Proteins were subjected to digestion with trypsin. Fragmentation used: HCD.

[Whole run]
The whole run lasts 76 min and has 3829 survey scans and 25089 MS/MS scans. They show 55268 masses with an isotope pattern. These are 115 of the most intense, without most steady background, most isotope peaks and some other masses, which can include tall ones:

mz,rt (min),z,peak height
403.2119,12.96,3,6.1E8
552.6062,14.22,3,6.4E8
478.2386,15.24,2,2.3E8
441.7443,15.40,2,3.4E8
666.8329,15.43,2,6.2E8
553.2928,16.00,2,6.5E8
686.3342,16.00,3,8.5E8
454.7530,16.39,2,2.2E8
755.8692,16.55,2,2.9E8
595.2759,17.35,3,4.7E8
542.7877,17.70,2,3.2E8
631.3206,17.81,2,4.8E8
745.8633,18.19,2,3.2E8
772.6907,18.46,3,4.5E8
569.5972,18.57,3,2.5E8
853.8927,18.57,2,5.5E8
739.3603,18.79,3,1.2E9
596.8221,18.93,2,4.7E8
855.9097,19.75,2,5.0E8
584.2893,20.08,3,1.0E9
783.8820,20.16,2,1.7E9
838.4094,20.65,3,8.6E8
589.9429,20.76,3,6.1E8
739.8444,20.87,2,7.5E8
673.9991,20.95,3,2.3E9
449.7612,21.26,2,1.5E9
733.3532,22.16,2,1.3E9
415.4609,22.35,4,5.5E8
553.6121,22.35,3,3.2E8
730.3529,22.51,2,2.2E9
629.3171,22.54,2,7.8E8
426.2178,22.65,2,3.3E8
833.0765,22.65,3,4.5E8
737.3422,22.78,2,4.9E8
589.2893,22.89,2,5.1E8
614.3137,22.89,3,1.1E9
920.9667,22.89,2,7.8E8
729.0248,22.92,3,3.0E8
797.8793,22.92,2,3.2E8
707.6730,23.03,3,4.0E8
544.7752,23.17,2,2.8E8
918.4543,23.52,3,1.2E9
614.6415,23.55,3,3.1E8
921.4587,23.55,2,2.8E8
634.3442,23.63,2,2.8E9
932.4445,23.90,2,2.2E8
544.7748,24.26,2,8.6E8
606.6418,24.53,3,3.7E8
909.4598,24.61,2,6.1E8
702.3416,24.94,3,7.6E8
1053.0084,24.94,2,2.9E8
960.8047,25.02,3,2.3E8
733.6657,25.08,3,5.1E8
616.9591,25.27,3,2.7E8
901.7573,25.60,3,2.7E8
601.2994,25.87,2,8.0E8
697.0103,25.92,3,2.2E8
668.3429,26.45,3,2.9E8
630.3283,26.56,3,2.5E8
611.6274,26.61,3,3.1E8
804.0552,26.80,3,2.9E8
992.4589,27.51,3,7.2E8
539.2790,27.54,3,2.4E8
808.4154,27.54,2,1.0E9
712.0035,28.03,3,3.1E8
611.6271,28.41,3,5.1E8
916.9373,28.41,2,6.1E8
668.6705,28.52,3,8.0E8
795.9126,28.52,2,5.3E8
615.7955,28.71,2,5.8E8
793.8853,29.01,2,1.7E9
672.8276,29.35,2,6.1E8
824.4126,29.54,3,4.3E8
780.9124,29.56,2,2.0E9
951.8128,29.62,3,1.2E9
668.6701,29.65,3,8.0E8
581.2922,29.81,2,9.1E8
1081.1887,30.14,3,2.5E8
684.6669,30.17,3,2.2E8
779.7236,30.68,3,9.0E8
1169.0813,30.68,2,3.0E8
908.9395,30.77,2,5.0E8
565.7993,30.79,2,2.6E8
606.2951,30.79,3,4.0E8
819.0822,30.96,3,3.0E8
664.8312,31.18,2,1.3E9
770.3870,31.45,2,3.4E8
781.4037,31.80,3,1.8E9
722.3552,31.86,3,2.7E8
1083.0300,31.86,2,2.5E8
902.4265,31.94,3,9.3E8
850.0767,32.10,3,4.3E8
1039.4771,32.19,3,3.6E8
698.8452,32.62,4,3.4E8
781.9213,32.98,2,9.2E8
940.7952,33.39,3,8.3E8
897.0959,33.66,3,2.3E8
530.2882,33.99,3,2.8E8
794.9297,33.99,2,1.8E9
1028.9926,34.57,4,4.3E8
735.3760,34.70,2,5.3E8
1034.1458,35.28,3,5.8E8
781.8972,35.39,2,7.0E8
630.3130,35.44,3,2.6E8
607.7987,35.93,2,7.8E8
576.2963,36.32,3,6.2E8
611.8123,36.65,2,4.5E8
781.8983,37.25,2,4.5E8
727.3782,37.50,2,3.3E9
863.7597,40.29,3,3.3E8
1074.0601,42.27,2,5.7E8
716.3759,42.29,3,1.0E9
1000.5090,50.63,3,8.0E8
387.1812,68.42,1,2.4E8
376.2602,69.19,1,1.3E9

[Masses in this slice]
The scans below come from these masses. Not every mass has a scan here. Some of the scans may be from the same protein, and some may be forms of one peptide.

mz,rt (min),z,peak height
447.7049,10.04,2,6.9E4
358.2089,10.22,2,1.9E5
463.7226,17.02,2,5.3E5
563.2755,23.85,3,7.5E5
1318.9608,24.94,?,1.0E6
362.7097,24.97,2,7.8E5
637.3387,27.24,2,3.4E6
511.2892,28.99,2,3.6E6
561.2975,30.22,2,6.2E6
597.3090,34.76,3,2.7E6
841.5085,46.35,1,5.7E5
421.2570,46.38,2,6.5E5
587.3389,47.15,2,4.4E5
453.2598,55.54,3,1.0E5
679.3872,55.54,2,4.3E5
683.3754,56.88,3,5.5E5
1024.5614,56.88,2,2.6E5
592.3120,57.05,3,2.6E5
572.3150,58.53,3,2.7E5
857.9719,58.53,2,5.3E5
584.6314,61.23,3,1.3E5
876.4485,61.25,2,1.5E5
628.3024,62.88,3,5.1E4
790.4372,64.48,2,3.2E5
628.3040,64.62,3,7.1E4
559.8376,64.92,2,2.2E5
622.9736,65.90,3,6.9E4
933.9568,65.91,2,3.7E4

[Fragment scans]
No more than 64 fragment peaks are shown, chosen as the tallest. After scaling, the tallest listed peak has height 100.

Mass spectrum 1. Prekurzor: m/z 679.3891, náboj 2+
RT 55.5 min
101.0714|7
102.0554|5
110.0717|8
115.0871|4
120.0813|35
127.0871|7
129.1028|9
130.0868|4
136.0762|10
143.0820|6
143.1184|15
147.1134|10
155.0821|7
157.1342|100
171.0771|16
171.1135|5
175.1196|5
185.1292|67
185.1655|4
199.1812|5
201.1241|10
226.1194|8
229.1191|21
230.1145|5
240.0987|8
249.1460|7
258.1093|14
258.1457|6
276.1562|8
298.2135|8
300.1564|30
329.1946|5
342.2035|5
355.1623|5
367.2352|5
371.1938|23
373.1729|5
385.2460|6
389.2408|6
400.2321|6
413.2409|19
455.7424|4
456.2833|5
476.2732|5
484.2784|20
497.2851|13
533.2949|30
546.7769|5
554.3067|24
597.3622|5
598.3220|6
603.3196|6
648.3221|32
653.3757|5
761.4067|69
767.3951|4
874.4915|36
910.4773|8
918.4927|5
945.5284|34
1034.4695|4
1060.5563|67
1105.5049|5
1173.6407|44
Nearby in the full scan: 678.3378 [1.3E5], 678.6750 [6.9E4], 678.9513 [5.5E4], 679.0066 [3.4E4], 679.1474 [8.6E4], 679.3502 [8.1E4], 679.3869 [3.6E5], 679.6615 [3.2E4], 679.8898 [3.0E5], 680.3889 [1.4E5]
Proposed sequence: AIIDAILDGSIEK
ID confidence: confident, 99%
Peak identities:
147.1134 → y1
276.1562 → y2
389.2408 → y3
476.2732 → y4
533.2949 → y5
648.3221 → y6
761.4067 → y7
874.4915 → y8
945.5284 → y9
1060.5563 → y10
1173.6407 → y11
185.1292 → b2
298.2135 → b3
413.2409 → b4
484.2784 → b5
597.3622 → b6
129.1028 → y1-H2O
130.0868 → y1-NH3
258.1457 → y2-H2O
157.1342 → a2
385.2460 → a4
456.2833 → a5
201.1241 → internal SI
229.1191 → internal ID
300.1564 → internal IDA
342.2035 → internal IID
373.1729 → internal LDGS
102.0554 → imm E

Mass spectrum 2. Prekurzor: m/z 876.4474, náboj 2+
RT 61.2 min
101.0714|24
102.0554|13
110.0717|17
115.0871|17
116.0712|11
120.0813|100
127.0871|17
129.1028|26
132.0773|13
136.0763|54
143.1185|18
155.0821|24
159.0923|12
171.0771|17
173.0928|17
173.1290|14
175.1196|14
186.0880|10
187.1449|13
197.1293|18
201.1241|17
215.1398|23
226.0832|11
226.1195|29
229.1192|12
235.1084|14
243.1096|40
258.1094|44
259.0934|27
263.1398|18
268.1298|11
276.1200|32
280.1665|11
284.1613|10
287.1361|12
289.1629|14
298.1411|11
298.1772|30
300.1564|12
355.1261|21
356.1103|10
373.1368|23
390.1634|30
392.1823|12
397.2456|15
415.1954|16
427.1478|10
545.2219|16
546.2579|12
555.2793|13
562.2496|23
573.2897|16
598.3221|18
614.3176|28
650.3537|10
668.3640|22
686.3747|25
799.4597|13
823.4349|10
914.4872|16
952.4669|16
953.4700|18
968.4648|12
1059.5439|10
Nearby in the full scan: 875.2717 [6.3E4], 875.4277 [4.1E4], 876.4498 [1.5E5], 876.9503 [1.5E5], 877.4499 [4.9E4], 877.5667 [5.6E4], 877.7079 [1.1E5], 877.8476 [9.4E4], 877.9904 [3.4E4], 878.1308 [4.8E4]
Proposed sequence: ITTVQ[+0.9840]AAIDYITANQE
ID confidence: fairly confident, 85%
Peak identities:
276.1200 → y2
390.1634 → y3
562.2496 → y5
215.1398 → b2
686.3747 → b7
799.4597 → b8
914.4872 → b9
258.1094 → y2-H2O
259.0934 → y2-NH3
373.1368 → y3-NH3
545.2219 → y5-NH3
197.1293 → b2-H2O
298.1772 → b3-H2O
397.2456 → b4-H2O
668.3640 → b7-H2O
1059.5439 → b10-H2O
187.1449 → a2
287.1361 → internal TAN
300.1564 → internal VQ[+0.9840]A
392.1823 → internal IDY
415.1954 → internal TANQ
101.0714 → imm Q
102.0554 → imm E
136.0763 → imm Y

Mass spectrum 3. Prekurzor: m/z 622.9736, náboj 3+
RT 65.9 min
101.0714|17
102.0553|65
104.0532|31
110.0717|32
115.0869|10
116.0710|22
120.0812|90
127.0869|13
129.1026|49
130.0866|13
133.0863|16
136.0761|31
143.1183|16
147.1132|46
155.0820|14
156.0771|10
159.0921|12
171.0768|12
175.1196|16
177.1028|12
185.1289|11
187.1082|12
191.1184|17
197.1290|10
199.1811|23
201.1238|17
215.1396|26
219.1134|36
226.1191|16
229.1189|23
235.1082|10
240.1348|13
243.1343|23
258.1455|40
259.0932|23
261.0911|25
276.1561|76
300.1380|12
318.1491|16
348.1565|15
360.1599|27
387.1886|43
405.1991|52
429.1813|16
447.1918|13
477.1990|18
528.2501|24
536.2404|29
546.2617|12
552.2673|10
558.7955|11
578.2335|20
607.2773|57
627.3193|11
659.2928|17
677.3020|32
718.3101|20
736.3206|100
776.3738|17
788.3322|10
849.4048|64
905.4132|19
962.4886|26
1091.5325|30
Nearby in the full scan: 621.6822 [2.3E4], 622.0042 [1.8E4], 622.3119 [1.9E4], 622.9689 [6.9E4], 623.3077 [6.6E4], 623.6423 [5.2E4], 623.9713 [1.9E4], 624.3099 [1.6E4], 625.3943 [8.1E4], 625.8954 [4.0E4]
Proposed sequence: MSVMEVVELIEAMEEK
ID confidence: confident, 99%
Peak identities:
147.1132 → y1
276.1561 → y2
405.1991 → y3
536.2404 → y4
607.2773 → y5
736.3206 → y6
849.4048 → y7
962.4886 → y8
1091.5325 → y9
318.1491 → b3
578.2335 → b5
677.3020 → b6
776.3738 → b7
905.4132 → b8
129.1026 → y1-H2O
130.0866 → y1-NH3
258.1455 → y2-H2O
387.1886 → y3-H2O
718.3101 → y6-H2O
300.1380 → b3-H2O
659.2928 → b6-H2O
187.1082 → internal SV
201.1238 → internal EV-CO
215.1396 → internal EL-CO
229.1189 → internal EV
243.1343 → internal EL
259.0932 → internal EE
261.0911 → internal ME
360.1599 → internal VME
447.1918 → internal SVME
102.0553 → imm E
104.0532 → imm M

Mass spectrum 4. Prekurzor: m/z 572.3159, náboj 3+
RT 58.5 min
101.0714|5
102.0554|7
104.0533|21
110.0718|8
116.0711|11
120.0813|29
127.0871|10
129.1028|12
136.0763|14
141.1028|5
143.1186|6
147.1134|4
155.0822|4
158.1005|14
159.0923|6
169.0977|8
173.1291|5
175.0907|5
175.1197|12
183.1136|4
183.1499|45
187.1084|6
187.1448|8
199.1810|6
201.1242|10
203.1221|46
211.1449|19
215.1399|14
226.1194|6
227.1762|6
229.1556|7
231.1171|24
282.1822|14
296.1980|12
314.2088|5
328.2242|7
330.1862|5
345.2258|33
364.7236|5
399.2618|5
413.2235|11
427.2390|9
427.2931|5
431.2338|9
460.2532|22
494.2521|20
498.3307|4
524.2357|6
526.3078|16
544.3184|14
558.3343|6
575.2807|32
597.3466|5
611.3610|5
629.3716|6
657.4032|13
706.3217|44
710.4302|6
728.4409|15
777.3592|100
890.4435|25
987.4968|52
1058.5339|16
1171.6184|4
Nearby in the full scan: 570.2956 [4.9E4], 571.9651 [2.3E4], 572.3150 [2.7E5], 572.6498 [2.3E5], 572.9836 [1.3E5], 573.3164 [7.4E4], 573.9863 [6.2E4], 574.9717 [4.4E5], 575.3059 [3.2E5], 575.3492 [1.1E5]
Proposed sequence: MVVTLIAPIAMDDGLR
ID confidence: confident, 99%
Peak identities:
175.1197 → y1
345.2258 → y3
460.2532 → y4
575.2807 → y5
706.3217 → y6
777.3592 → y7
890.4435 → y8
987.4968 → y9
494.2521 → y9 2+
1058.5339 → y10
1171.6184 → y11
231.1171 → b2
330.1862 → b3
431.2338 → b4
544.3184 → b5
657.4032 → b6
728.4409 → b7
413.2235 → b4-H2O
526.3078 → b5-H2O
710.4302 → b7-H2O
203.1221 → a2
141.1028 → internal AP-CO
169.0977 → internal AP
173.1291 → internal VT-CO
183.1136 → internal VT-H2O
183.1499 → internal PI-CO
187.1448 → internal TL-CO
199.1810 → internal LI-CO
201.1242 → internal VT
211.1449 → internal PI
215.1399 → internal TL
227.1762 → internal LI
282.1822 → internal IAP
296.1980 → internal VTL-H2O
314.2088 → internal VTL
328.2242 → internal TLI
399.2618 → internal TLIA
427.2931 → internal VTLI
104.0533 → imm M

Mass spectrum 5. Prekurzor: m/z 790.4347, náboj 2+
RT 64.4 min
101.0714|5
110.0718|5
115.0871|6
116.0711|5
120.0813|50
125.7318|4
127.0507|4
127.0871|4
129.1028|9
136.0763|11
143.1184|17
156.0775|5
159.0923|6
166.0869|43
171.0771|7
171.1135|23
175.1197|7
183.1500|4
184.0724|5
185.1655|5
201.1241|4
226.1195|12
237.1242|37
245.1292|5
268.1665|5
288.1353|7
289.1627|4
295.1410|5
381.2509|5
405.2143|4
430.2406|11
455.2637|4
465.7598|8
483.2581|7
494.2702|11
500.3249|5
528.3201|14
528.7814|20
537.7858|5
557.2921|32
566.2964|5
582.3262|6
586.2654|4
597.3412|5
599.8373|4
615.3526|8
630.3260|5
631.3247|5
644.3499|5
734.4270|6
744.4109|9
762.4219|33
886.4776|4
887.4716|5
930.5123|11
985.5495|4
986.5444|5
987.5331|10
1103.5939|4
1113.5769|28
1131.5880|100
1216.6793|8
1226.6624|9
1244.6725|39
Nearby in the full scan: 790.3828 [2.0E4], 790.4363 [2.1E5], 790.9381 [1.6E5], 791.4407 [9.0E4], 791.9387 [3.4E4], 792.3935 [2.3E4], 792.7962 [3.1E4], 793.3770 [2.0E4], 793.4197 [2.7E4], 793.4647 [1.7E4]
Proposed sequence: FPIGISFPAGSGLVAF
ID confidence: fairly confident, 95%
Peak identities:
166.0869 → y1
237.1242 → y2
245.1292 → b2
528.3201 → b5
615.3526 → b6
762.4219 → b7
930.5123 → b9
987.5331 → b10
1131.5880 → b12
1244.6725 → b13
597.3412 → b6-H2O
744.4109 → b7-H2O
1113.5769 → b12-H2O
1226.6624 → b13-H2O
500.3249 → a5
734.4270 → a7
1103.5939 → a12
1216.6793 → a13
143.1184 → internal IG-CO
171.1135 → internal IG
201.1241 → internal IS
226.1195 → internal PAG
268.1665 → internal PIG
381.2509 → internal PIGI
405.2143 → internal GISF
483.2581 → internal PAGSGL
120.0813 → imm F

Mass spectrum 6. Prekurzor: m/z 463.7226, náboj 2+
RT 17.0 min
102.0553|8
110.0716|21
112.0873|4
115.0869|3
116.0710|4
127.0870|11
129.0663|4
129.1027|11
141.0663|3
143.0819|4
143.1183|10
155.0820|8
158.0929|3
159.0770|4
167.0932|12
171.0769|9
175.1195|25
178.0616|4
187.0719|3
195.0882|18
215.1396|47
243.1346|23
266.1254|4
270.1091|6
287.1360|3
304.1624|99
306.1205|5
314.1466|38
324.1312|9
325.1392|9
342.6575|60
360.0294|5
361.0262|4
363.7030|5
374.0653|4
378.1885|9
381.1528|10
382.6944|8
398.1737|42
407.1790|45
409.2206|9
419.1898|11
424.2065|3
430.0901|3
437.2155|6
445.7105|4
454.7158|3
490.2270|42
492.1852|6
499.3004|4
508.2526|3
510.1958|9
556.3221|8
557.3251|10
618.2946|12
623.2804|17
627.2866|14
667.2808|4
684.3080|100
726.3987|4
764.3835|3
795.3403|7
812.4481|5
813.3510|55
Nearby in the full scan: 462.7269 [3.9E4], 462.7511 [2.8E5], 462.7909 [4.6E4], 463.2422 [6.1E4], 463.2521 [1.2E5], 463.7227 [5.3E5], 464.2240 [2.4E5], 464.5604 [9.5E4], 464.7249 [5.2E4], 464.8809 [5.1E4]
Proposed sequence: IEGHADER
ID confidence: confident, 99%
Peak identities:
175.1195 → y1
304.1624 → y2
419.1898 → y3
490.2270 → y4
627.2866 → y5
314.1466 → y5 2+
684.3080 → y6
342.6575 → y6 2+
813.3510 → y7
407.1790 → y7 2+
243.1346 → b2
437.2155 → b4
508.2526 → b5
623.2804 → b6
158.0929 → y1-NH3
287.1360 → y2-NH3
667.2808 → y6-NH3
795.3403 → y7-H2O
398.1737 → y7-H2O 2+
215.1396 → a2
409.2206 → a4
454.7158 → p-H2O 2+
159.0770 → internal EG-CO
167.0932 → internal GH-CO
187.0719 → internal EG
195.0882 → internal GH
266.1254 → internal GHA
306.1205 → internal EGH-H2O
324.1312 → internal EGH
381.1528 → internal GHAD
102.0553 → imm E
110.0716 → imm H
112.0873 → imm R-NH3

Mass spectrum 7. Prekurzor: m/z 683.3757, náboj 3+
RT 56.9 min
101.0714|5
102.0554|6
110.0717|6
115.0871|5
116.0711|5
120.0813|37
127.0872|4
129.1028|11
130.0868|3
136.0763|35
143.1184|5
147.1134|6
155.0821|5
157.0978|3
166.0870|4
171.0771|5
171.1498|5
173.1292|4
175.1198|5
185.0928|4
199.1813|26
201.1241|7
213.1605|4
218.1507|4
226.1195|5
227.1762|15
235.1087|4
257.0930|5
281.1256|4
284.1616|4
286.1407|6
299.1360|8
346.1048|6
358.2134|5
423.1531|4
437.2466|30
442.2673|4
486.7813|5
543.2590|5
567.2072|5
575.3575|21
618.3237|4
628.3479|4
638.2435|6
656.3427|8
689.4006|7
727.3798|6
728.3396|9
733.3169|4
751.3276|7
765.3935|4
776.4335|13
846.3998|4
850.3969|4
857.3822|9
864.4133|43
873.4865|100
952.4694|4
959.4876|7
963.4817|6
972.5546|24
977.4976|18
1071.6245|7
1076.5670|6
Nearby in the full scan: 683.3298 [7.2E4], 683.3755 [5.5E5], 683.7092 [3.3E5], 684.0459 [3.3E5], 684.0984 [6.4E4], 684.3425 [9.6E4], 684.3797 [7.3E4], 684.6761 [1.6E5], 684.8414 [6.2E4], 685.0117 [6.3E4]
Proposed sequence: LLAGSSGYDIVVPSNPFLAK
ID confidence: confident, 99%
Peak identities:
147.1134 → y1
218.1507 → y2
575.3575 → y5
689.4006 → y6
776.4335 → y7
873.4865 → y8
437.2466 → y8 2+
972.5546 → y9
486.7813 → y9 2+
1071.6245 → y10
227.1762 → b2
442.2673 → b5
864.4133 → b9
977.4976 → b10
1076.5670 → b11
129.1028 → y1-H2O
130.0868 → y1-NH3
201.1241 → y2-NH3
846.3998 → b9-H2O
959.4876 → b10-H2O
199.1813 → a2
157.0978 → internal PS-CO
185.0928 → internal PS
213.1605 → internal IV
281.1256 → internal PSN-H2O
284.1616 → internal VPS
299.1360 → internal PSN
358.2134 → internal PFL
423.1531 → internal SGYD
543.2590 → internal PSNPF
656.3427 → internal PSNPFL
120.0813 → imm F
136.0763 → imm Y

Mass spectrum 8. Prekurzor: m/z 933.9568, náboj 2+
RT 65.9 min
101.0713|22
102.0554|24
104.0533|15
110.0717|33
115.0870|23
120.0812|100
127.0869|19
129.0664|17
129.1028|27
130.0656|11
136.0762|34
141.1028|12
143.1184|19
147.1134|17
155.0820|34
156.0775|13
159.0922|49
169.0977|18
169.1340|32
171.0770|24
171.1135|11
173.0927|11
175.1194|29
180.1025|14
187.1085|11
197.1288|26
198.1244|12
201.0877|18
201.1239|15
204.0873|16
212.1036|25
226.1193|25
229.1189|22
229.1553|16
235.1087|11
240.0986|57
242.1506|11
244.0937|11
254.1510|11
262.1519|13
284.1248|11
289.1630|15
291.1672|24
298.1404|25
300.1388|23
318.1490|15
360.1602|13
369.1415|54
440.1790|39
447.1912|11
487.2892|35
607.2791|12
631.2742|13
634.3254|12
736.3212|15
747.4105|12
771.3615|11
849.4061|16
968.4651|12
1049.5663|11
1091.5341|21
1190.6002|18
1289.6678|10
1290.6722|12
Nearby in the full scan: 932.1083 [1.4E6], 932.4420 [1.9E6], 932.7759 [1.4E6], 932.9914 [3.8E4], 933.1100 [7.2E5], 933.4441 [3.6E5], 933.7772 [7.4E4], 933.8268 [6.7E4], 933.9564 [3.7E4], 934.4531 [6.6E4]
Same neutral mass as scan 3, in a different charge state and at about the same time. The peaks in common include that scan's b3, y1, y5, y6, y7 and y9.
Proposed sequence: MSVMEVVELIEAMEEK
ID confidence: fairly confident, 90%
Peak identities:
147.1134 → y1
607.2791 → y5
736.3212 → y6
849.4061 → y7
1091.5341 → y9
1190.6002 → y10
1289.6678 → y11
318.1490 → b3
129.1028 → y1-H2O
300.1388 → b3-H2O
102.0554 → imm E
104.0533 → imm M
1290.6722 → y11 isotope

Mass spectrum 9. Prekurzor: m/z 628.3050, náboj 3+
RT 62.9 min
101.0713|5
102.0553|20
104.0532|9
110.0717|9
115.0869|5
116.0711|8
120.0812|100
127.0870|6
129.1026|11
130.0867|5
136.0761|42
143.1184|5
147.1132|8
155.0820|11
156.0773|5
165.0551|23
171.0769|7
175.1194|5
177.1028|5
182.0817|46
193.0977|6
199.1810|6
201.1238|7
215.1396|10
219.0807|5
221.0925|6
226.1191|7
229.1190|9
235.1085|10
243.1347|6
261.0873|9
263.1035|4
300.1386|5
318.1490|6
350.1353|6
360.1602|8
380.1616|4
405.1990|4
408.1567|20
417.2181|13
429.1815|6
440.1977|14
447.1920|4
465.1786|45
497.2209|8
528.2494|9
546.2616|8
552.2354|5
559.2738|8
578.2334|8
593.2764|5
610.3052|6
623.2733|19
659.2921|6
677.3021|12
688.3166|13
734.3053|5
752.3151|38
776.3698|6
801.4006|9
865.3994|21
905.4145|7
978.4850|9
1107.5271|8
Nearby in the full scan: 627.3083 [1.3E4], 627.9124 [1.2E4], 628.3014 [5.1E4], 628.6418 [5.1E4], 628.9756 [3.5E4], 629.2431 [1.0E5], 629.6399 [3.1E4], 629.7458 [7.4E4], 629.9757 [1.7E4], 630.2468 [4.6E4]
Relative to scan 8, this peptide measures about 15.99 Da heavier. The peaks in common include scan 8's b3 and y1. Moved by the same mass: that scan's y5 to 623.2733, y6 to 752.3151, y7 to 865.3994, y9 to 1107.5271.
Proposed sequence: MSVMEVVELIEAM[+15.9949]EEK
ID confidence: confident, 99%
Peak identities:
147.1132 → y1
405.1990 → y3
552.2354 → y4
623.2733 → y5
752.3151 → y6
865.3994 → y7
978.4850 → y8
1107.5271 → y9
219.0807 → b2
318.1490 → b3
578.2334 → b5
677.3021 → b6
776.3698 → b7
905.4145 → b8
129.1026 → y1-H2O
130.0867 → y1-NH3
559.2738 → y5-CH4SO
688.3166 → y6-CH4SO
734.3053 → y6-H2O
801.4006 → y7-CH4SO
300.1386 → b3-H2O
659.2921 → b6-H2O
360.1602 → internal VME
447.1920 → internal SVME
102.0553 → imm E
104.0532 → imm M

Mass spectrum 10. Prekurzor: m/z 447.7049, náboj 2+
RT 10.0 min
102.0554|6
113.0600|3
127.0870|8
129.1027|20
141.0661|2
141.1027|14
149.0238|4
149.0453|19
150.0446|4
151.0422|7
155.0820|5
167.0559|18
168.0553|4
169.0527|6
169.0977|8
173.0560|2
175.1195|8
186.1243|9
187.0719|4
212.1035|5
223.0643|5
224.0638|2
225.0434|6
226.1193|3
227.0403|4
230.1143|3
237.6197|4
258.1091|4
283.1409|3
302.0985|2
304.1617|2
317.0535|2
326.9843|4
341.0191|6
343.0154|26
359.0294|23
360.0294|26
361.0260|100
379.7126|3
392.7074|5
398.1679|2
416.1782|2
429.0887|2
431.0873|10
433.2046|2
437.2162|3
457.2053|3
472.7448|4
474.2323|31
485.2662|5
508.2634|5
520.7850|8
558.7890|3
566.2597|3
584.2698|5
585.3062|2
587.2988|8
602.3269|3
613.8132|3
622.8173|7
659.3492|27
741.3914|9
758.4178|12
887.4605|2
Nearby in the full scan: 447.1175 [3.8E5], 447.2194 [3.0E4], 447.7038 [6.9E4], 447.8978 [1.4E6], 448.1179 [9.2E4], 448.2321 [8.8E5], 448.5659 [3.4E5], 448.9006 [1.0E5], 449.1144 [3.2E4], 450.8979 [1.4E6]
Proposed sequence: M[+15.9949]SNIEER
ID confidence: doubtful, 25%
Peak identities:
175.1195 → y1
304.1617 → y2
433.2046 → y3
416.1782 → y3-NH3
102.0554 → imm E

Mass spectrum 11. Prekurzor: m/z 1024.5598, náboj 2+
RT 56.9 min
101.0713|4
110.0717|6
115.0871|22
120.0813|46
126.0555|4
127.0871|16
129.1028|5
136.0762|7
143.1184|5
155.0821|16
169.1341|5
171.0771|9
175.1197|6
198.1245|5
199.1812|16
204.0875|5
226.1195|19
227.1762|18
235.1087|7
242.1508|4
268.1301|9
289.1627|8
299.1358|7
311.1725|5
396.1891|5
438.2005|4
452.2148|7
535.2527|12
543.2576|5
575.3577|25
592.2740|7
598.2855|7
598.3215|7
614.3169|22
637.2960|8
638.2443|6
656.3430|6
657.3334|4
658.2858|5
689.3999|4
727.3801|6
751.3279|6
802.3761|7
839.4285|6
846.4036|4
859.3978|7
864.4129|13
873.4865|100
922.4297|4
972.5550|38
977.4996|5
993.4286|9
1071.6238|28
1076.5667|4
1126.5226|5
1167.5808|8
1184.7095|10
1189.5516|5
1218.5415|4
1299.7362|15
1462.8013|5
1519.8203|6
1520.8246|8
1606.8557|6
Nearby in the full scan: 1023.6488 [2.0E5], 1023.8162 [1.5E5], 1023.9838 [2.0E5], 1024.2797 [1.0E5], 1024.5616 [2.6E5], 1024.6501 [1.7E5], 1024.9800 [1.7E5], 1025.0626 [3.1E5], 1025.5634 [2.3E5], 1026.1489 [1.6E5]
Same neutral mass as scan 7, in a different charge state and at about the same time. Shared peaks include that scan's b9, b10, b11, y5, y6, y8, y9 and y10.
Proposed sequence: LLAGSSGYDIVVPSNPFLAK
ID confidence: confident, 99%
Peak identities:
575.3577 → y5
689.3999 → y6
873.4865 → y8
972.5550 → y9
1071.6238 → y10
1184.7095 → y11
1299.7362 → y12
1462.8013 → y13
1519.8203 → y14
1606.8557 → y15
227.1762 → b2
864.4129 → b9
977.4996 → b10
1076.5667 → b11
129.1028 → y1-H2O
846.4036 → b9-H2O
199.1812 → a2
242.1508 → internal LAG
299.1358 → internal PSN
396.1891 → internal PSNP
543.2576 → internal PSNPF
656.3430 → internal PSNPFL
120.0813 → imm F
136.0762 → imm Y
1520.8246 → y14 isotope

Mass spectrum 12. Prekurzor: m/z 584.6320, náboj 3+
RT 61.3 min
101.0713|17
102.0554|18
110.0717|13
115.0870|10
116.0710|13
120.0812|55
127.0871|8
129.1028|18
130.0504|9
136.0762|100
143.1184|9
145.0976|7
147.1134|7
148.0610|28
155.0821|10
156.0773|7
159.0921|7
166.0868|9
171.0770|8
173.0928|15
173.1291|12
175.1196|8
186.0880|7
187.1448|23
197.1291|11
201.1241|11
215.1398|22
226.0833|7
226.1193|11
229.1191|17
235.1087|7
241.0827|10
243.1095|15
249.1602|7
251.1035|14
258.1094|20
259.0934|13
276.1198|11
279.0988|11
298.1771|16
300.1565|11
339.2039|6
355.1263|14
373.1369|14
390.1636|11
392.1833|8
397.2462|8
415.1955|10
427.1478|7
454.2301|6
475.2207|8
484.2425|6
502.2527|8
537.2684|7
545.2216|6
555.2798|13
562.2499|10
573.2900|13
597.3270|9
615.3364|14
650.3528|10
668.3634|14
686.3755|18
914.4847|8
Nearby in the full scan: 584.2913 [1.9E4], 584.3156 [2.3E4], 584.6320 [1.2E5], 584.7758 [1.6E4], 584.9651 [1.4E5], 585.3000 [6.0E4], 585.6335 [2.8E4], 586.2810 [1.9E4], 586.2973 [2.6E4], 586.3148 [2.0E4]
The same neutral mass as scan 2, in a different charge state and at about the same time. Recurring here: that scan's b2, b7, b9, y2, y3 and y5.
Proposed sequence: ITTVQ[+0.9840]AAIDYITANQE
ID confidence: fairly confident, 95%
Peak identities:
148.0610 → y1
276.1198 → y2
390.1636 → y3
562.2499 → y5
215.1398 → b2
615.3364 → b6
686.3755 → b7
914.4847 → b9
130.0504 → y1-H2O
258.1094 → y2-H2O
259.0934 → y2-NH3
373.1369 → y3-NH3
545.2216 → y5-NH3
197.1291 → b2-H2O
298.1771 → b3-H2O
397.2462 → b4-H2O
597.3270 → b6-H2O
668.3634 → b7-H2O
187.1448 → a2
145.0976 → internal TA-CO
155.0821 → internal TA-H2O
173.0928 → internal TA
173.1291 → internal TV-CO
186.0880 → internal AN
201.1241 → internal TV
229.1191 → internal VQ[+0.9840]
243.1095 → internal NQ
251.1035 → internal DY-CO
279.0988 → internal DY
300.1565 → internal VQ[+0.9840]A
392.1833 → internal IDY
415.1955 → internal TANQ
101.0713 → imm Q
102.0554 → imm E
136.0762 → imm Y

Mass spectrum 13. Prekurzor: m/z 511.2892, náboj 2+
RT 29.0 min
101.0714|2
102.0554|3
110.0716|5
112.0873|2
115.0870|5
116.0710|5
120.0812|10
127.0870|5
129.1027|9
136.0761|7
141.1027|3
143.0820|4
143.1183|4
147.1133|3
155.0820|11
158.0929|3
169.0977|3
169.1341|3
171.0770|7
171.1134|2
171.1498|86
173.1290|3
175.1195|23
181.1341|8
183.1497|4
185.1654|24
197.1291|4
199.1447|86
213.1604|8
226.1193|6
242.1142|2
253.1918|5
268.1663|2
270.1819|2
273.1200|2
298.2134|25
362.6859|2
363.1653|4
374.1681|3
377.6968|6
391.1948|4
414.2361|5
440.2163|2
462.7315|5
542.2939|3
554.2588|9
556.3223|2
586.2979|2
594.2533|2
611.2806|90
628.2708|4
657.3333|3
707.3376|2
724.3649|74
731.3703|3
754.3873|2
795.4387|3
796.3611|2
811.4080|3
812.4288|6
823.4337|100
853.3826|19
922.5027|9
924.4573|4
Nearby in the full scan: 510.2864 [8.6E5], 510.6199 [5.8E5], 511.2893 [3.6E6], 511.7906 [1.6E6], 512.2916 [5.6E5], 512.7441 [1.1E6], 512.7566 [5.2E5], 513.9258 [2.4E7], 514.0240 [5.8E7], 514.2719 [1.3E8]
Proposed sequence: VVVLGYTDR
ID confidence: confident, 99%
Peak identities:
175.1195 → y1
391.1948 → y3
554.2588 → y4
611.2806 → y5
724.3649 → y6
362.6859 → y6 2+
823.4337 → y7
922.5027 → y8
199.1447 → b2
298.2134 → b3
158.0929 → y1-NH3
273.1200 → y2-NH3
374.1681 → y3-NH3
594.2533 → y5-NH3
707.3376 → y6-NH3
181.1341 → b2-H2O
171.1498 → a2
143.1183 → internal LG-CO
171.1134 → internal LG
185.1654 → internal VL-CO
213.1604 → internal VL
270.1819 → internal VLG
112.0873 → imm R-NH3
136.0761 → imm Y

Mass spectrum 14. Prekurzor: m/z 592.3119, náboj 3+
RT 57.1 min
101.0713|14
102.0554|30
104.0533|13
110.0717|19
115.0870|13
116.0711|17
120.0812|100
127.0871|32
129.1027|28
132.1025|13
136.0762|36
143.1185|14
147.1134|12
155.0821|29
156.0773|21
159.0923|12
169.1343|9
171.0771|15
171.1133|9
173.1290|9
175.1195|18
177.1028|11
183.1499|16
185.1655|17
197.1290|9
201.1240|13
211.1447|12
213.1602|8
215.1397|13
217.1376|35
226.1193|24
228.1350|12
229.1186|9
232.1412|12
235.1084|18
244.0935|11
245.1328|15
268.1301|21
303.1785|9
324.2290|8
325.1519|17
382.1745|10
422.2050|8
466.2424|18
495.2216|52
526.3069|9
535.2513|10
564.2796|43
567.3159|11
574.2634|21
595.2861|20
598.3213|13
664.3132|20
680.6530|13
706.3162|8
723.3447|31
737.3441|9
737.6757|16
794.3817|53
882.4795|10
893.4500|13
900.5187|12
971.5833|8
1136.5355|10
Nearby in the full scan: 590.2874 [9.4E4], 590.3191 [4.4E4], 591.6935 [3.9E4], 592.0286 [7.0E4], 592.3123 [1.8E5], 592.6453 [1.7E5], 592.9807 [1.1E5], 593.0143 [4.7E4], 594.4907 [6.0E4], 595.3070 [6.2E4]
Proposed sequence: MIAPILNEVAQEYAGR
ID confidence: confident, 99%
Peak identities:
175.1195 → y1
232.1412 → y2
303.1785 → y3
466.2424 → y4
595.2861 → y5
723.3447 → y6
794.3817 → y7
893.4500 → y8
1136.5355 → y10
245.1328 → b2
526.3069 → b5
882.4795 → b8
706.3162 → y6-NH3
217.1376 → a2
324.2290 → internal PIL
567.3159 → internal PILNE
101.0713 → imm Q
102.0554 → imm E
104.0533 → imm M
136.0762 → imm Y

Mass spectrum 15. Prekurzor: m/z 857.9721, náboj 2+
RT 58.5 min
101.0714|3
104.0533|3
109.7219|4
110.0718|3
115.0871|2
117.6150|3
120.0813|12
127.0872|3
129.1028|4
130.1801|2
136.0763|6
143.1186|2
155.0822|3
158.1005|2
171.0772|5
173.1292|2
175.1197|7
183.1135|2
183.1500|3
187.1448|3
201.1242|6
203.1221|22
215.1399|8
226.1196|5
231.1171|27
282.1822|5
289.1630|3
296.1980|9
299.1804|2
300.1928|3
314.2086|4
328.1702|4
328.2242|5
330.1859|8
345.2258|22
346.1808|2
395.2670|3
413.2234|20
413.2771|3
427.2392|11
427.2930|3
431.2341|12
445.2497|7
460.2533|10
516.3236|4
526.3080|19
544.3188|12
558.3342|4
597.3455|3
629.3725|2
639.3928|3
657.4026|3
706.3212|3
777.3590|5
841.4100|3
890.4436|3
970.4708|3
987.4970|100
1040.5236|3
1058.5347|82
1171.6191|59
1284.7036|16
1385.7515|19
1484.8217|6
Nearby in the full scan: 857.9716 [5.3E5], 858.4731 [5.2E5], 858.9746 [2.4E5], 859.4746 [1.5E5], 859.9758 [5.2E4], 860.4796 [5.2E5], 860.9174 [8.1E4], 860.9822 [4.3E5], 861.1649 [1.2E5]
The same neutral mass as scan 4, at another charge and at about the same time. Recurring here: that scan's y3, y4, y6, y7, y8, y9, y10 and y11.
Proposed sequence: MVVTLIAPIAMDDGLR
ID confidence: confident, 99%
Peak identities:
175.1197 → y1
345.2258 → y3
460.2533 → y4
706.3212 → y6
777.3590 → y7
890.4436 → y8
987.4970 → y9
1058.5347 → y10
1171.6191 → y11
1284.7036 → y12
1385.7515 → y13
1484.8217 → y14
231.1171 → b2
330.1859 → b3
431.2341 → b4
544.3188 → b5
657.4026 → b6
970.4708 → y9-NH3
1040.5236 → y10-H2O
413.2234 → b4-H2O
526.3080 → b5-H2O
639.3928 → b6-H2O
203.1221 → a2
516.3236 → a5
173.1292 → internal VT-CO
183.1135 → internal VT-H2O
187.1448 → internal TL-CO
201.1242 → internal VT
215.1399 → internal TL
282.1822 → internal IAP
296.1980 → internal VTL-H2O
300.1928 → internal VVT
314.2086 → internal VTL
328.2242 → internal TLI
395.2670 → internal LIAP
413.2771 → internal VVTL
427.2930 → internal VTLI
104.0533 → imm M

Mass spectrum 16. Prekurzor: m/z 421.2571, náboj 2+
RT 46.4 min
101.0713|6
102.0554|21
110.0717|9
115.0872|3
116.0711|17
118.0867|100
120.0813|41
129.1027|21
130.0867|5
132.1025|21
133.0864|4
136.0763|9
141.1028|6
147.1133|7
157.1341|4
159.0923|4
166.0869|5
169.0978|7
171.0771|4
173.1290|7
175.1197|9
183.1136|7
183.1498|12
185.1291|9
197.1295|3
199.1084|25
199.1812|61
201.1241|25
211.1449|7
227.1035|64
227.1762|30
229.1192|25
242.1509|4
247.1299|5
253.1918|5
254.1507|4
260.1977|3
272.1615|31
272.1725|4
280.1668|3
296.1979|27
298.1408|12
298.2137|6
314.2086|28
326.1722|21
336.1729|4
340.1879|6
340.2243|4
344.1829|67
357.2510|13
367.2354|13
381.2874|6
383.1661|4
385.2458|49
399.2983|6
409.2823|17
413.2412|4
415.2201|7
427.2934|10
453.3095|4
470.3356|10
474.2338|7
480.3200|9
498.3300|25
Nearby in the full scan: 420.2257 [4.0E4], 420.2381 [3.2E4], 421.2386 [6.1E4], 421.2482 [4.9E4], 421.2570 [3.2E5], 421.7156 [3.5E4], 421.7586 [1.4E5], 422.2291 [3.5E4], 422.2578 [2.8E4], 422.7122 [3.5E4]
Proposed sequence: IISLAPEV
ID confidence: confident, 99%
Peak identities:
118.0867 → y1
247.1299 → y2
344.1829 → y3
415.2201 → y4
227.1762 → b2
314.2086 → b3
427.2934 → b4
498.3300 → b5
229.1192 → y2-H2O
326.1722 → y3-H2O
296.1979 → b3-H2O
409.2823 → b4-H2O
480.3200 → b5-H2O
199.1812 → a2
399.2983 → a4
470.3356 → a5
141.1028 → internal AP-CO
157.1341 → internal LA-CO
169.0978 → internal AP
173.1290 → internal IS-CO
183.1136 → internal IS-H2O
185.1291 → internal LA
199.1084 → internal PE-CO
201.1241 → internal IS
227.1035 → internal PE
254.1507 → internal SLA-H2O
272.1615 → internal SLA
298.1408 → internal APE
385.2458 → internal ISLA
102.0554 → imm E

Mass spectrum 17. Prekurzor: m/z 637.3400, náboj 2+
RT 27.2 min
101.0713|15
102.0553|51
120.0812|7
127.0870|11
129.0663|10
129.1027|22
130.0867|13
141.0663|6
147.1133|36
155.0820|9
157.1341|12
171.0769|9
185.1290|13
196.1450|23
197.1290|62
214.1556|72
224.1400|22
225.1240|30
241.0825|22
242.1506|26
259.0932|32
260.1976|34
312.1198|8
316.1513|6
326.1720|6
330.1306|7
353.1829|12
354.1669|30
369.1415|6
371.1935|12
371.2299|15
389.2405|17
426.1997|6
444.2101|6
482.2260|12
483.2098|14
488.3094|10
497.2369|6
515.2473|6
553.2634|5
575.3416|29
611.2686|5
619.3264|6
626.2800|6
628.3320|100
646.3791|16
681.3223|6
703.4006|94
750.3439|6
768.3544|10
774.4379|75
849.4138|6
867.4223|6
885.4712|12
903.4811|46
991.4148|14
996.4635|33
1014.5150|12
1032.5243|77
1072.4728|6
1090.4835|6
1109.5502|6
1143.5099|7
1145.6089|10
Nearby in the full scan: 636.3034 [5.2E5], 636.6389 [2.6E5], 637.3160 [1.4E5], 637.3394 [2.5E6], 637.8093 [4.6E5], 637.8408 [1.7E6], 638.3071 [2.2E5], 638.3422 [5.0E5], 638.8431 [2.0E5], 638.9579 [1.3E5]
Proposed sequence: QLEEAGASVEIK
ID confidence: confident, 99%
Peak identities:
147.1133 → y1
260.1976 → y2
389.2405 → y3
488.3094 → y4
575.3416 → y5
646.3791 → y6
703.4006 → y7
774.4379 → y8
903.4811 → y9
1032.5243 → y10
1145.6089 → y11
242.1506 → b2
371.1935 → b3
129.1027 → y1-H2O
130.0867 → y1-NH3
371.2299 → y3-H2O
885.4712 → y9-H2O
1014.5150 → y10-H2O
224.1400 → b2-H2O
225.1240 → b2-NH3
353.1829 → b3-H2O
354.1669 → b3-NH3
482.2260 → b4-H2O
483.2098 → b4-NH3
553.2634 → b5-H2O
611.2686 → b6-NH3
681.3223 → b7-H2O
768.3544 → b8-H2O
867.4223 → b9-H2O
996.4635 → b10-H2O
1109.5502 → b11-H2O
101.0713 → a1
214.1556 → a2
628.3320 → p-H2O 2+
129.0663 → internal AG
241.0825 → internal EE-H2O
259.0932 → internal EE
312.1198 → internal EEA-H2O
316.1513 → internal SVE
330.1306 → internal EEA
102.0553 → imm E

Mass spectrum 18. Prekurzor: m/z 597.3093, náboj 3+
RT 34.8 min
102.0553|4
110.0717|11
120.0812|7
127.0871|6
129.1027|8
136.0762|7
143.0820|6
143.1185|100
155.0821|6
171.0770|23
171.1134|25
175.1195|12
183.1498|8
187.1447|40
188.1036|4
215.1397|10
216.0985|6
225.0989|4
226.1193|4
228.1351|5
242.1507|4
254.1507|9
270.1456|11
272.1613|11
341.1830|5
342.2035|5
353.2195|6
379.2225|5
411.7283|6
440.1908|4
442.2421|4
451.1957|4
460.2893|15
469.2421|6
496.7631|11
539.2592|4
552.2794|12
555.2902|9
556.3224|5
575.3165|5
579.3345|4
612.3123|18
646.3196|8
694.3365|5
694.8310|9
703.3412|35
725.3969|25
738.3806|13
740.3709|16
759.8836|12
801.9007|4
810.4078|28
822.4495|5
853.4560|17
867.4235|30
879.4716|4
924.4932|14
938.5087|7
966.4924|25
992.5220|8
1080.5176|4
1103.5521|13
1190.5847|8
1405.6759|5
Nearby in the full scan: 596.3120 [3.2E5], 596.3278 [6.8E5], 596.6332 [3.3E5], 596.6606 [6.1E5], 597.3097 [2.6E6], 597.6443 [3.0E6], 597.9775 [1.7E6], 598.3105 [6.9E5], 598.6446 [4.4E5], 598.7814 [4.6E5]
Proposed sequence: GITINTSHVEYDTAIR
ID confidence: confident, 99%
Peak identities:
175.1195 → y1
460.2893 → y4
575.3165 → y5
738.3806 → y6
867.4235 → y7
966.4924 → y8
1103.5521 → y9
552.2794 → y9 2+
1190.5847 → y10
646.3196 → y11 2+
1405.6759 → y12
703.3412 → y12 2+
759.8836 → y13 2+
810.4078 → y14 2+
171.1134 → b2
272.1613 → b3
694.3365 → y12-H2O 2+
694.8310 → y12-NH3 2+
801.9007 → y14-NH3 2+
254.1507 → b3-H2O
143.1185 → a2
187.1447 → internal IT-CO
188.1036 → internal NT-CO
215.1397 → internal IT
216.0985 → internal NT
225.0989 → internal SH
228.1351 → internal IN
440.1908 → internal NTSH
102.0553 → imm E
110.0717 → imm H
136.0762 → imm Y

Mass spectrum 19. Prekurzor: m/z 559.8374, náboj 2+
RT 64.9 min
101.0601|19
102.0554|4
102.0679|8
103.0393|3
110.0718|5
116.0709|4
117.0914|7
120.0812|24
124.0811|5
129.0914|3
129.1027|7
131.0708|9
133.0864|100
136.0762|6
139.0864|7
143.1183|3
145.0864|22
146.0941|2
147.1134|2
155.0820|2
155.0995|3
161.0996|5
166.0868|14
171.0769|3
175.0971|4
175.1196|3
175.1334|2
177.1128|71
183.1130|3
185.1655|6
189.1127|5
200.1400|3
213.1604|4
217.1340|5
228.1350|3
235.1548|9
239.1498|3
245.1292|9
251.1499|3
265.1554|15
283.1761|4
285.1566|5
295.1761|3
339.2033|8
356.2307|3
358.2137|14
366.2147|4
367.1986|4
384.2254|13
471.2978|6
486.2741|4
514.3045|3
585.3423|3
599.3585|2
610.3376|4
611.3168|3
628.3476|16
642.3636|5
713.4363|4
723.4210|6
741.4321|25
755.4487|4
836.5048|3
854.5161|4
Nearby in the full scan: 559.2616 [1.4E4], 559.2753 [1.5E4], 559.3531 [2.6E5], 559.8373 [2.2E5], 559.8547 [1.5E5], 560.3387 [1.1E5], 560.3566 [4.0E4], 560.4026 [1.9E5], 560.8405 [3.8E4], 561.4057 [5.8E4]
Proposed sequence: QVGVPFIIVF
ID confidence: confident, 99%
Peak identities:
166.0868 → y1
265.1554 → y2
228.1350 → b2
285.1566 → b3
384.2254 → b4
628.3476 → b6
741.4321 → b7
854.5161 → b8
366.2147 → b4-H2O
367.1986 → b4-NH3
610.3376 → b6-H2O
611.3168 → b6-NH3
723.4210 → b7-H2O
836.5048 → b8-H2O
200.1400 → a2
356.2307 → a4
713.4363 → a7
358.2137 → internal PFI
471.2978 → internal PFII
120.0812 → imm F

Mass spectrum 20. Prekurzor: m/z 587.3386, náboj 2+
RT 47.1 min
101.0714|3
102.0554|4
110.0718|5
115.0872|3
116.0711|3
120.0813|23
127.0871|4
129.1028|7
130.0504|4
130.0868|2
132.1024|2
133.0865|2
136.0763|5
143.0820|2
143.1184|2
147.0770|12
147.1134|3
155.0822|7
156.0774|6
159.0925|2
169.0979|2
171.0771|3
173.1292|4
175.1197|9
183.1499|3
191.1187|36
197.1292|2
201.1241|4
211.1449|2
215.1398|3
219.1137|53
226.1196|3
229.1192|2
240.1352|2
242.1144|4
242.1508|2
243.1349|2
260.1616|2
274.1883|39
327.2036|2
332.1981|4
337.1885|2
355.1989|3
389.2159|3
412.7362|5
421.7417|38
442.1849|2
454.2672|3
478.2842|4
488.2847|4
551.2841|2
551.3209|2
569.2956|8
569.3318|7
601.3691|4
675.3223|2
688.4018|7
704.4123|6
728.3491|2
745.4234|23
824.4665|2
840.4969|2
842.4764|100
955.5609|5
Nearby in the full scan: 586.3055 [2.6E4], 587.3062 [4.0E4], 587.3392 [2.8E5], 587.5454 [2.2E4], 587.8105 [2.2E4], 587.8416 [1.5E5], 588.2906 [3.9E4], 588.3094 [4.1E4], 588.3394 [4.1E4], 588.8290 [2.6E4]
Proposed sequence: AFLPGSLVDVR
ID confidence: confident, 99%
Peak identities:
175.1197 → y1
274.1883 → y2
389.2159 → y3
488.2847 → y4
601.3691 → y5
688.4018 → y6
745.4234 → y7
842.4764 → y8
421.7417 → y8 2+
955.5609 → y9
478.2842 → y9 2+
219.1137 → b2
332.1981 → b3
824.4665 → y8-H2O
412.7362 → y8-H2O 2+
191.1187 → a2
127.0871 → internal PG-CO
155.0822 → internal PG
173.1292 → internal SL-CO
183.1499 → internal LP-CO
201.1241 → internal SL
211.1449 → internal LP
242.1144 → internal PGS
355.1989 → internal LPGS
454.2672 → internal PGSLV
569.2956 → internal PGSLVD
120.0813 → imm F

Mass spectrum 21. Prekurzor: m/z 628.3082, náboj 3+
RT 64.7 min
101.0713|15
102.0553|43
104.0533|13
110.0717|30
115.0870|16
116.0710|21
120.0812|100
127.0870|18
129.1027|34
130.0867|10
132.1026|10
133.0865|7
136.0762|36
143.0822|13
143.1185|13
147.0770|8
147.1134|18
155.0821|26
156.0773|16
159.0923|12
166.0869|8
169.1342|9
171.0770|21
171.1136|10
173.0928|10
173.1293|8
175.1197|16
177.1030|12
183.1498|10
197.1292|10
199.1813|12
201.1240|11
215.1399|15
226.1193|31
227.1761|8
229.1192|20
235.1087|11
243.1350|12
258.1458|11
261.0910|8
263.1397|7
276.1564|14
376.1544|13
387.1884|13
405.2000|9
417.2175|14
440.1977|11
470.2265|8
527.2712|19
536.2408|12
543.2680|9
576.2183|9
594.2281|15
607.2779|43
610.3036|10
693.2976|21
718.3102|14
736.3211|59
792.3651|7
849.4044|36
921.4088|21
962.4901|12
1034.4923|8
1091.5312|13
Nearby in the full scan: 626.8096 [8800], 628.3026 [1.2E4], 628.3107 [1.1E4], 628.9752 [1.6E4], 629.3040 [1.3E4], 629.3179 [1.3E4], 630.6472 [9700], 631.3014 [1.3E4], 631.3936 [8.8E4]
Against scan 8, this peptide measures about 16.00 Da heavier. Shared peaks include scan 8's y1, y5, y6, y7 and y9.
Proposed sequence: MSVM[+15.9949]EVVELIEAMEEK
ID confidence: tentative, 55%
Other contenders: M[+15.9949]SVMEVVELIEAMEEK (doubtful, 30%)
Too few site-determining ions to place the modification firmly.
Peak identities (first sequence):
147.1134 → y1
276.1564 → y2
405.2000 → y3
536.2408 → y4
607.2779 → y5
736.3211 → y6
849.4044 → y7
962.4901 → y8
1091.5312 → y9
594.2281 → b5
693.2976 → b6
792.3651 → b7
921.4088 → b8
1034.4923 → b9
129.1027 → y1-H2O
130.0867 → y1-NH3
258.1458 → y2-H2O
387.1884 → y3-H2O
718.3102 → y6-H2O
576.2183 → b5-H2O
376.1544 → internal VM[+15.9949]E
102.0553 → imm E
104.0533 → imm M

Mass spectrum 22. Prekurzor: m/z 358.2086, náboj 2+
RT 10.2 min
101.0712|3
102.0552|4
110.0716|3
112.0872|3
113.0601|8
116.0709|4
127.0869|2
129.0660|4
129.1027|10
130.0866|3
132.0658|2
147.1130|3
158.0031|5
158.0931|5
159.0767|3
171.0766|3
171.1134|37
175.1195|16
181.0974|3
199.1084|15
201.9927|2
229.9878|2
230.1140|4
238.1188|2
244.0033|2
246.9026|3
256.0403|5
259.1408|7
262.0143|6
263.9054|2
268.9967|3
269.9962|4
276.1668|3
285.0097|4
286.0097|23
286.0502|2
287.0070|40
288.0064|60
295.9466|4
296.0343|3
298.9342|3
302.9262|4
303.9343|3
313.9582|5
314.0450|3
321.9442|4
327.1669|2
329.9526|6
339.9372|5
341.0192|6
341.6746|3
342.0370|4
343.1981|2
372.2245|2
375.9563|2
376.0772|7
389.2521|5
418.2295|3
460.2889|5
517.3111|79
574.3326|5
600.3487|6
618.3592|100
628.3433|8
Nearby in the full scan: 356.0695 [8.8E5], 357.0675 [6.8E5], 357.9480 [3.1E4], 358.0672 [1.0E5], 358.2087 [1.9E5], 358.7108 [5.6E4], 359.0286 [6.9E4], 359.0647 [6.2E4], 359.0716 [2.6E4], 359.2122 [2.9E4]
Proposed sequence: PTGAITR
ID confidence: confident, 99%
Peak identities:
175.1195 → y1
276.1668 → y2
389.2521 → y3
460.2889 → y4
517.3111 → y5
618.3592 → y6
199.1084 → b2
327.1669 → b4
158.0931 → y1-NH3
259.1408 → y2-NH3
372.2245 → y3-NH3
600.3487 → y6-H2O
181.0974 → b2-H2O
238.1188 → b3-H2O
171.1134 → a2
101.0712 → internal GA-CO
129.0660 → internal GA
159.0767 → internal TG
230.1140 → internal TGA
343.1981 → internal TGAI
112.0872 → imm R-NH3

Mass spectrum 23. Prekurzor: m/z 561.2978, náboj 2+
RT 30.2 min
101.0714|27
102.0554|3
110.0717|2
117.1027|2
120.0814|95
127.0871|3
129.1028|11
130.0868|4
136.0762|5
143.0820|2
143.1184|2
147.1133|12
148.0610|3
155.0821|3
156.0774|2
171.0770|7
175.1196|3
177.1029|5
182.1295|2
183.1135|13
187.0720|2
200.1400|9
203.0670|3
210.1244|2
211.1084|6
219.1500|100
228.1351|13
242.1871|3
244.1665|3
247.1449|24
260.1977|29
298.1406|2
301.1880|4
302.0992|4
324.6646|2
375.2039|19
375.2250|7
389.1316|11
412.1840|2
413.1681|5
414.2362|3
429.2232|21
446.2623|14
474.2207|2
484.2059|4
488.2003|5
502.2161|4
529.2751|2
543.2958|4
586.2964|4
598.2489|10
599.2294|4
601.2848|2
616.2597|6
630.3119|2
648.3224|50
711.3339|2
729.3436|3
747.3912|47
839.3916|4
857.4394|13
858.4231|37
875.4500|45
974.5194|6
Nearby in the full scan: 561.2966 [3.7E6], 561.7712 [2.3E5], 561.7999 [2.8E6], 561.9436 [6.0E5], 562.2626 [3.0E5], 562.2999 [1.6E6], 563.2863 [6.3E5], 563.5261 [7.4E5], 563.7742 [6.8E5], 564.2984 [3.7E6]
Proposed sequence: FVQVSDADLK
ID confidence: confident, 99%
Peak identities:
147.1133 → y1
260.1977 → y2
375.2250 → y3
446.2623 → y4
648.3224 → y6
324.6646 → y6 2+
747.3912 → y7
875.4500 → y8
974.5194 → y9
247.1449 → b2
375.2039 → b3
129.1028 → y1-H2O
130.0868 → y1-NH3
242.1871 → y2-H2O
630.3119 → y6-H2O
857.4394 → y8-H2O
858.4231 → y8-NH3
429.2232 → y8-H2O 2+
543.2958 → b5-H2O
219.1500 → a2
187.0720 → internal DA
200.1400 → internal VQ-CO
203.0670 → internal SD
228.1351 → internal VQ
302.0992 → internal DAD
389.1316 → internal SDAD
414.2362 → internal VQVS
101.0714 → imm Q
120.0814 → imm F

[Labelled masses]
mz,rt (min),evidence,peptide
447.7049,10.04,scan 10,M[+15.9949]SNIEER (only a guess)
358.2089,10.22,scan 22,PTGAITR
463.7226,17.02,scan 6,IEGHADER
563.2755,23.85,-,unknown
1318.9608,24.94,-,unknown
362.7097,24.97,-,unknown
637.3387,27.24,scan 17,QLEEAGASVEIK
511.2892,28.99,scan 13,VVVLGYTDR
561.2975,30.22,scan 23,FVQVSDADLK
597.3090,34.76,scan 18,GITINTSHVEYDTAIR
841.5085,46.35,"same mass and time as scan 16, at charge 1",IISLAPEV
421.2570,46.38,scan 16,IISLAPEV
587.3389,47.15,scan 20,AFLPGSLVDVR
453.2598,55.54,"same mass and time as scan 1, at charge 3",AIIDAILDGSIEK
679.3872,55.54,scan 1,AIIDAILDGSIEK
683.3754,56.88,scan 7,LLAGSSGYDIVVPSNPFLAK
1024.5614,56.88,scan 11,LLAGSSGYDIVVPSNPFLAK
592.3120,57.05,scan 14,MIAPILNEVAQEYAGR
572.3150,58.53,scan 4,MVVTLIAPIAMDDGLR
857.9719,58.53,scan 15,MVVTLIAPIAMDDGLR
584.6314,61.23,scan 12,ITTVQ[+0.9840]AAIDYITANQE
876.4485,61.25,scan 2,ITTVQ[+0.9840]AAIDYITANQE
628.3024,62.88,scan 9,MSVMEVVELIEAM[+15.9949]EEK
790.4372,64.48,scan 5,FPIGISFPAGSGLVAF
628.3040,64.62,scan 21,MSVM[+15.9949]EVVELIEAMEEK (site uncertain)
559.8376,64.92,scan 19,QVGVPFIIVF
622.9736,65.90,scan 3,MSVMEVVELIEAMEEK
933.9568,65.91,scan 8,MSVMEVVELIEAMEEK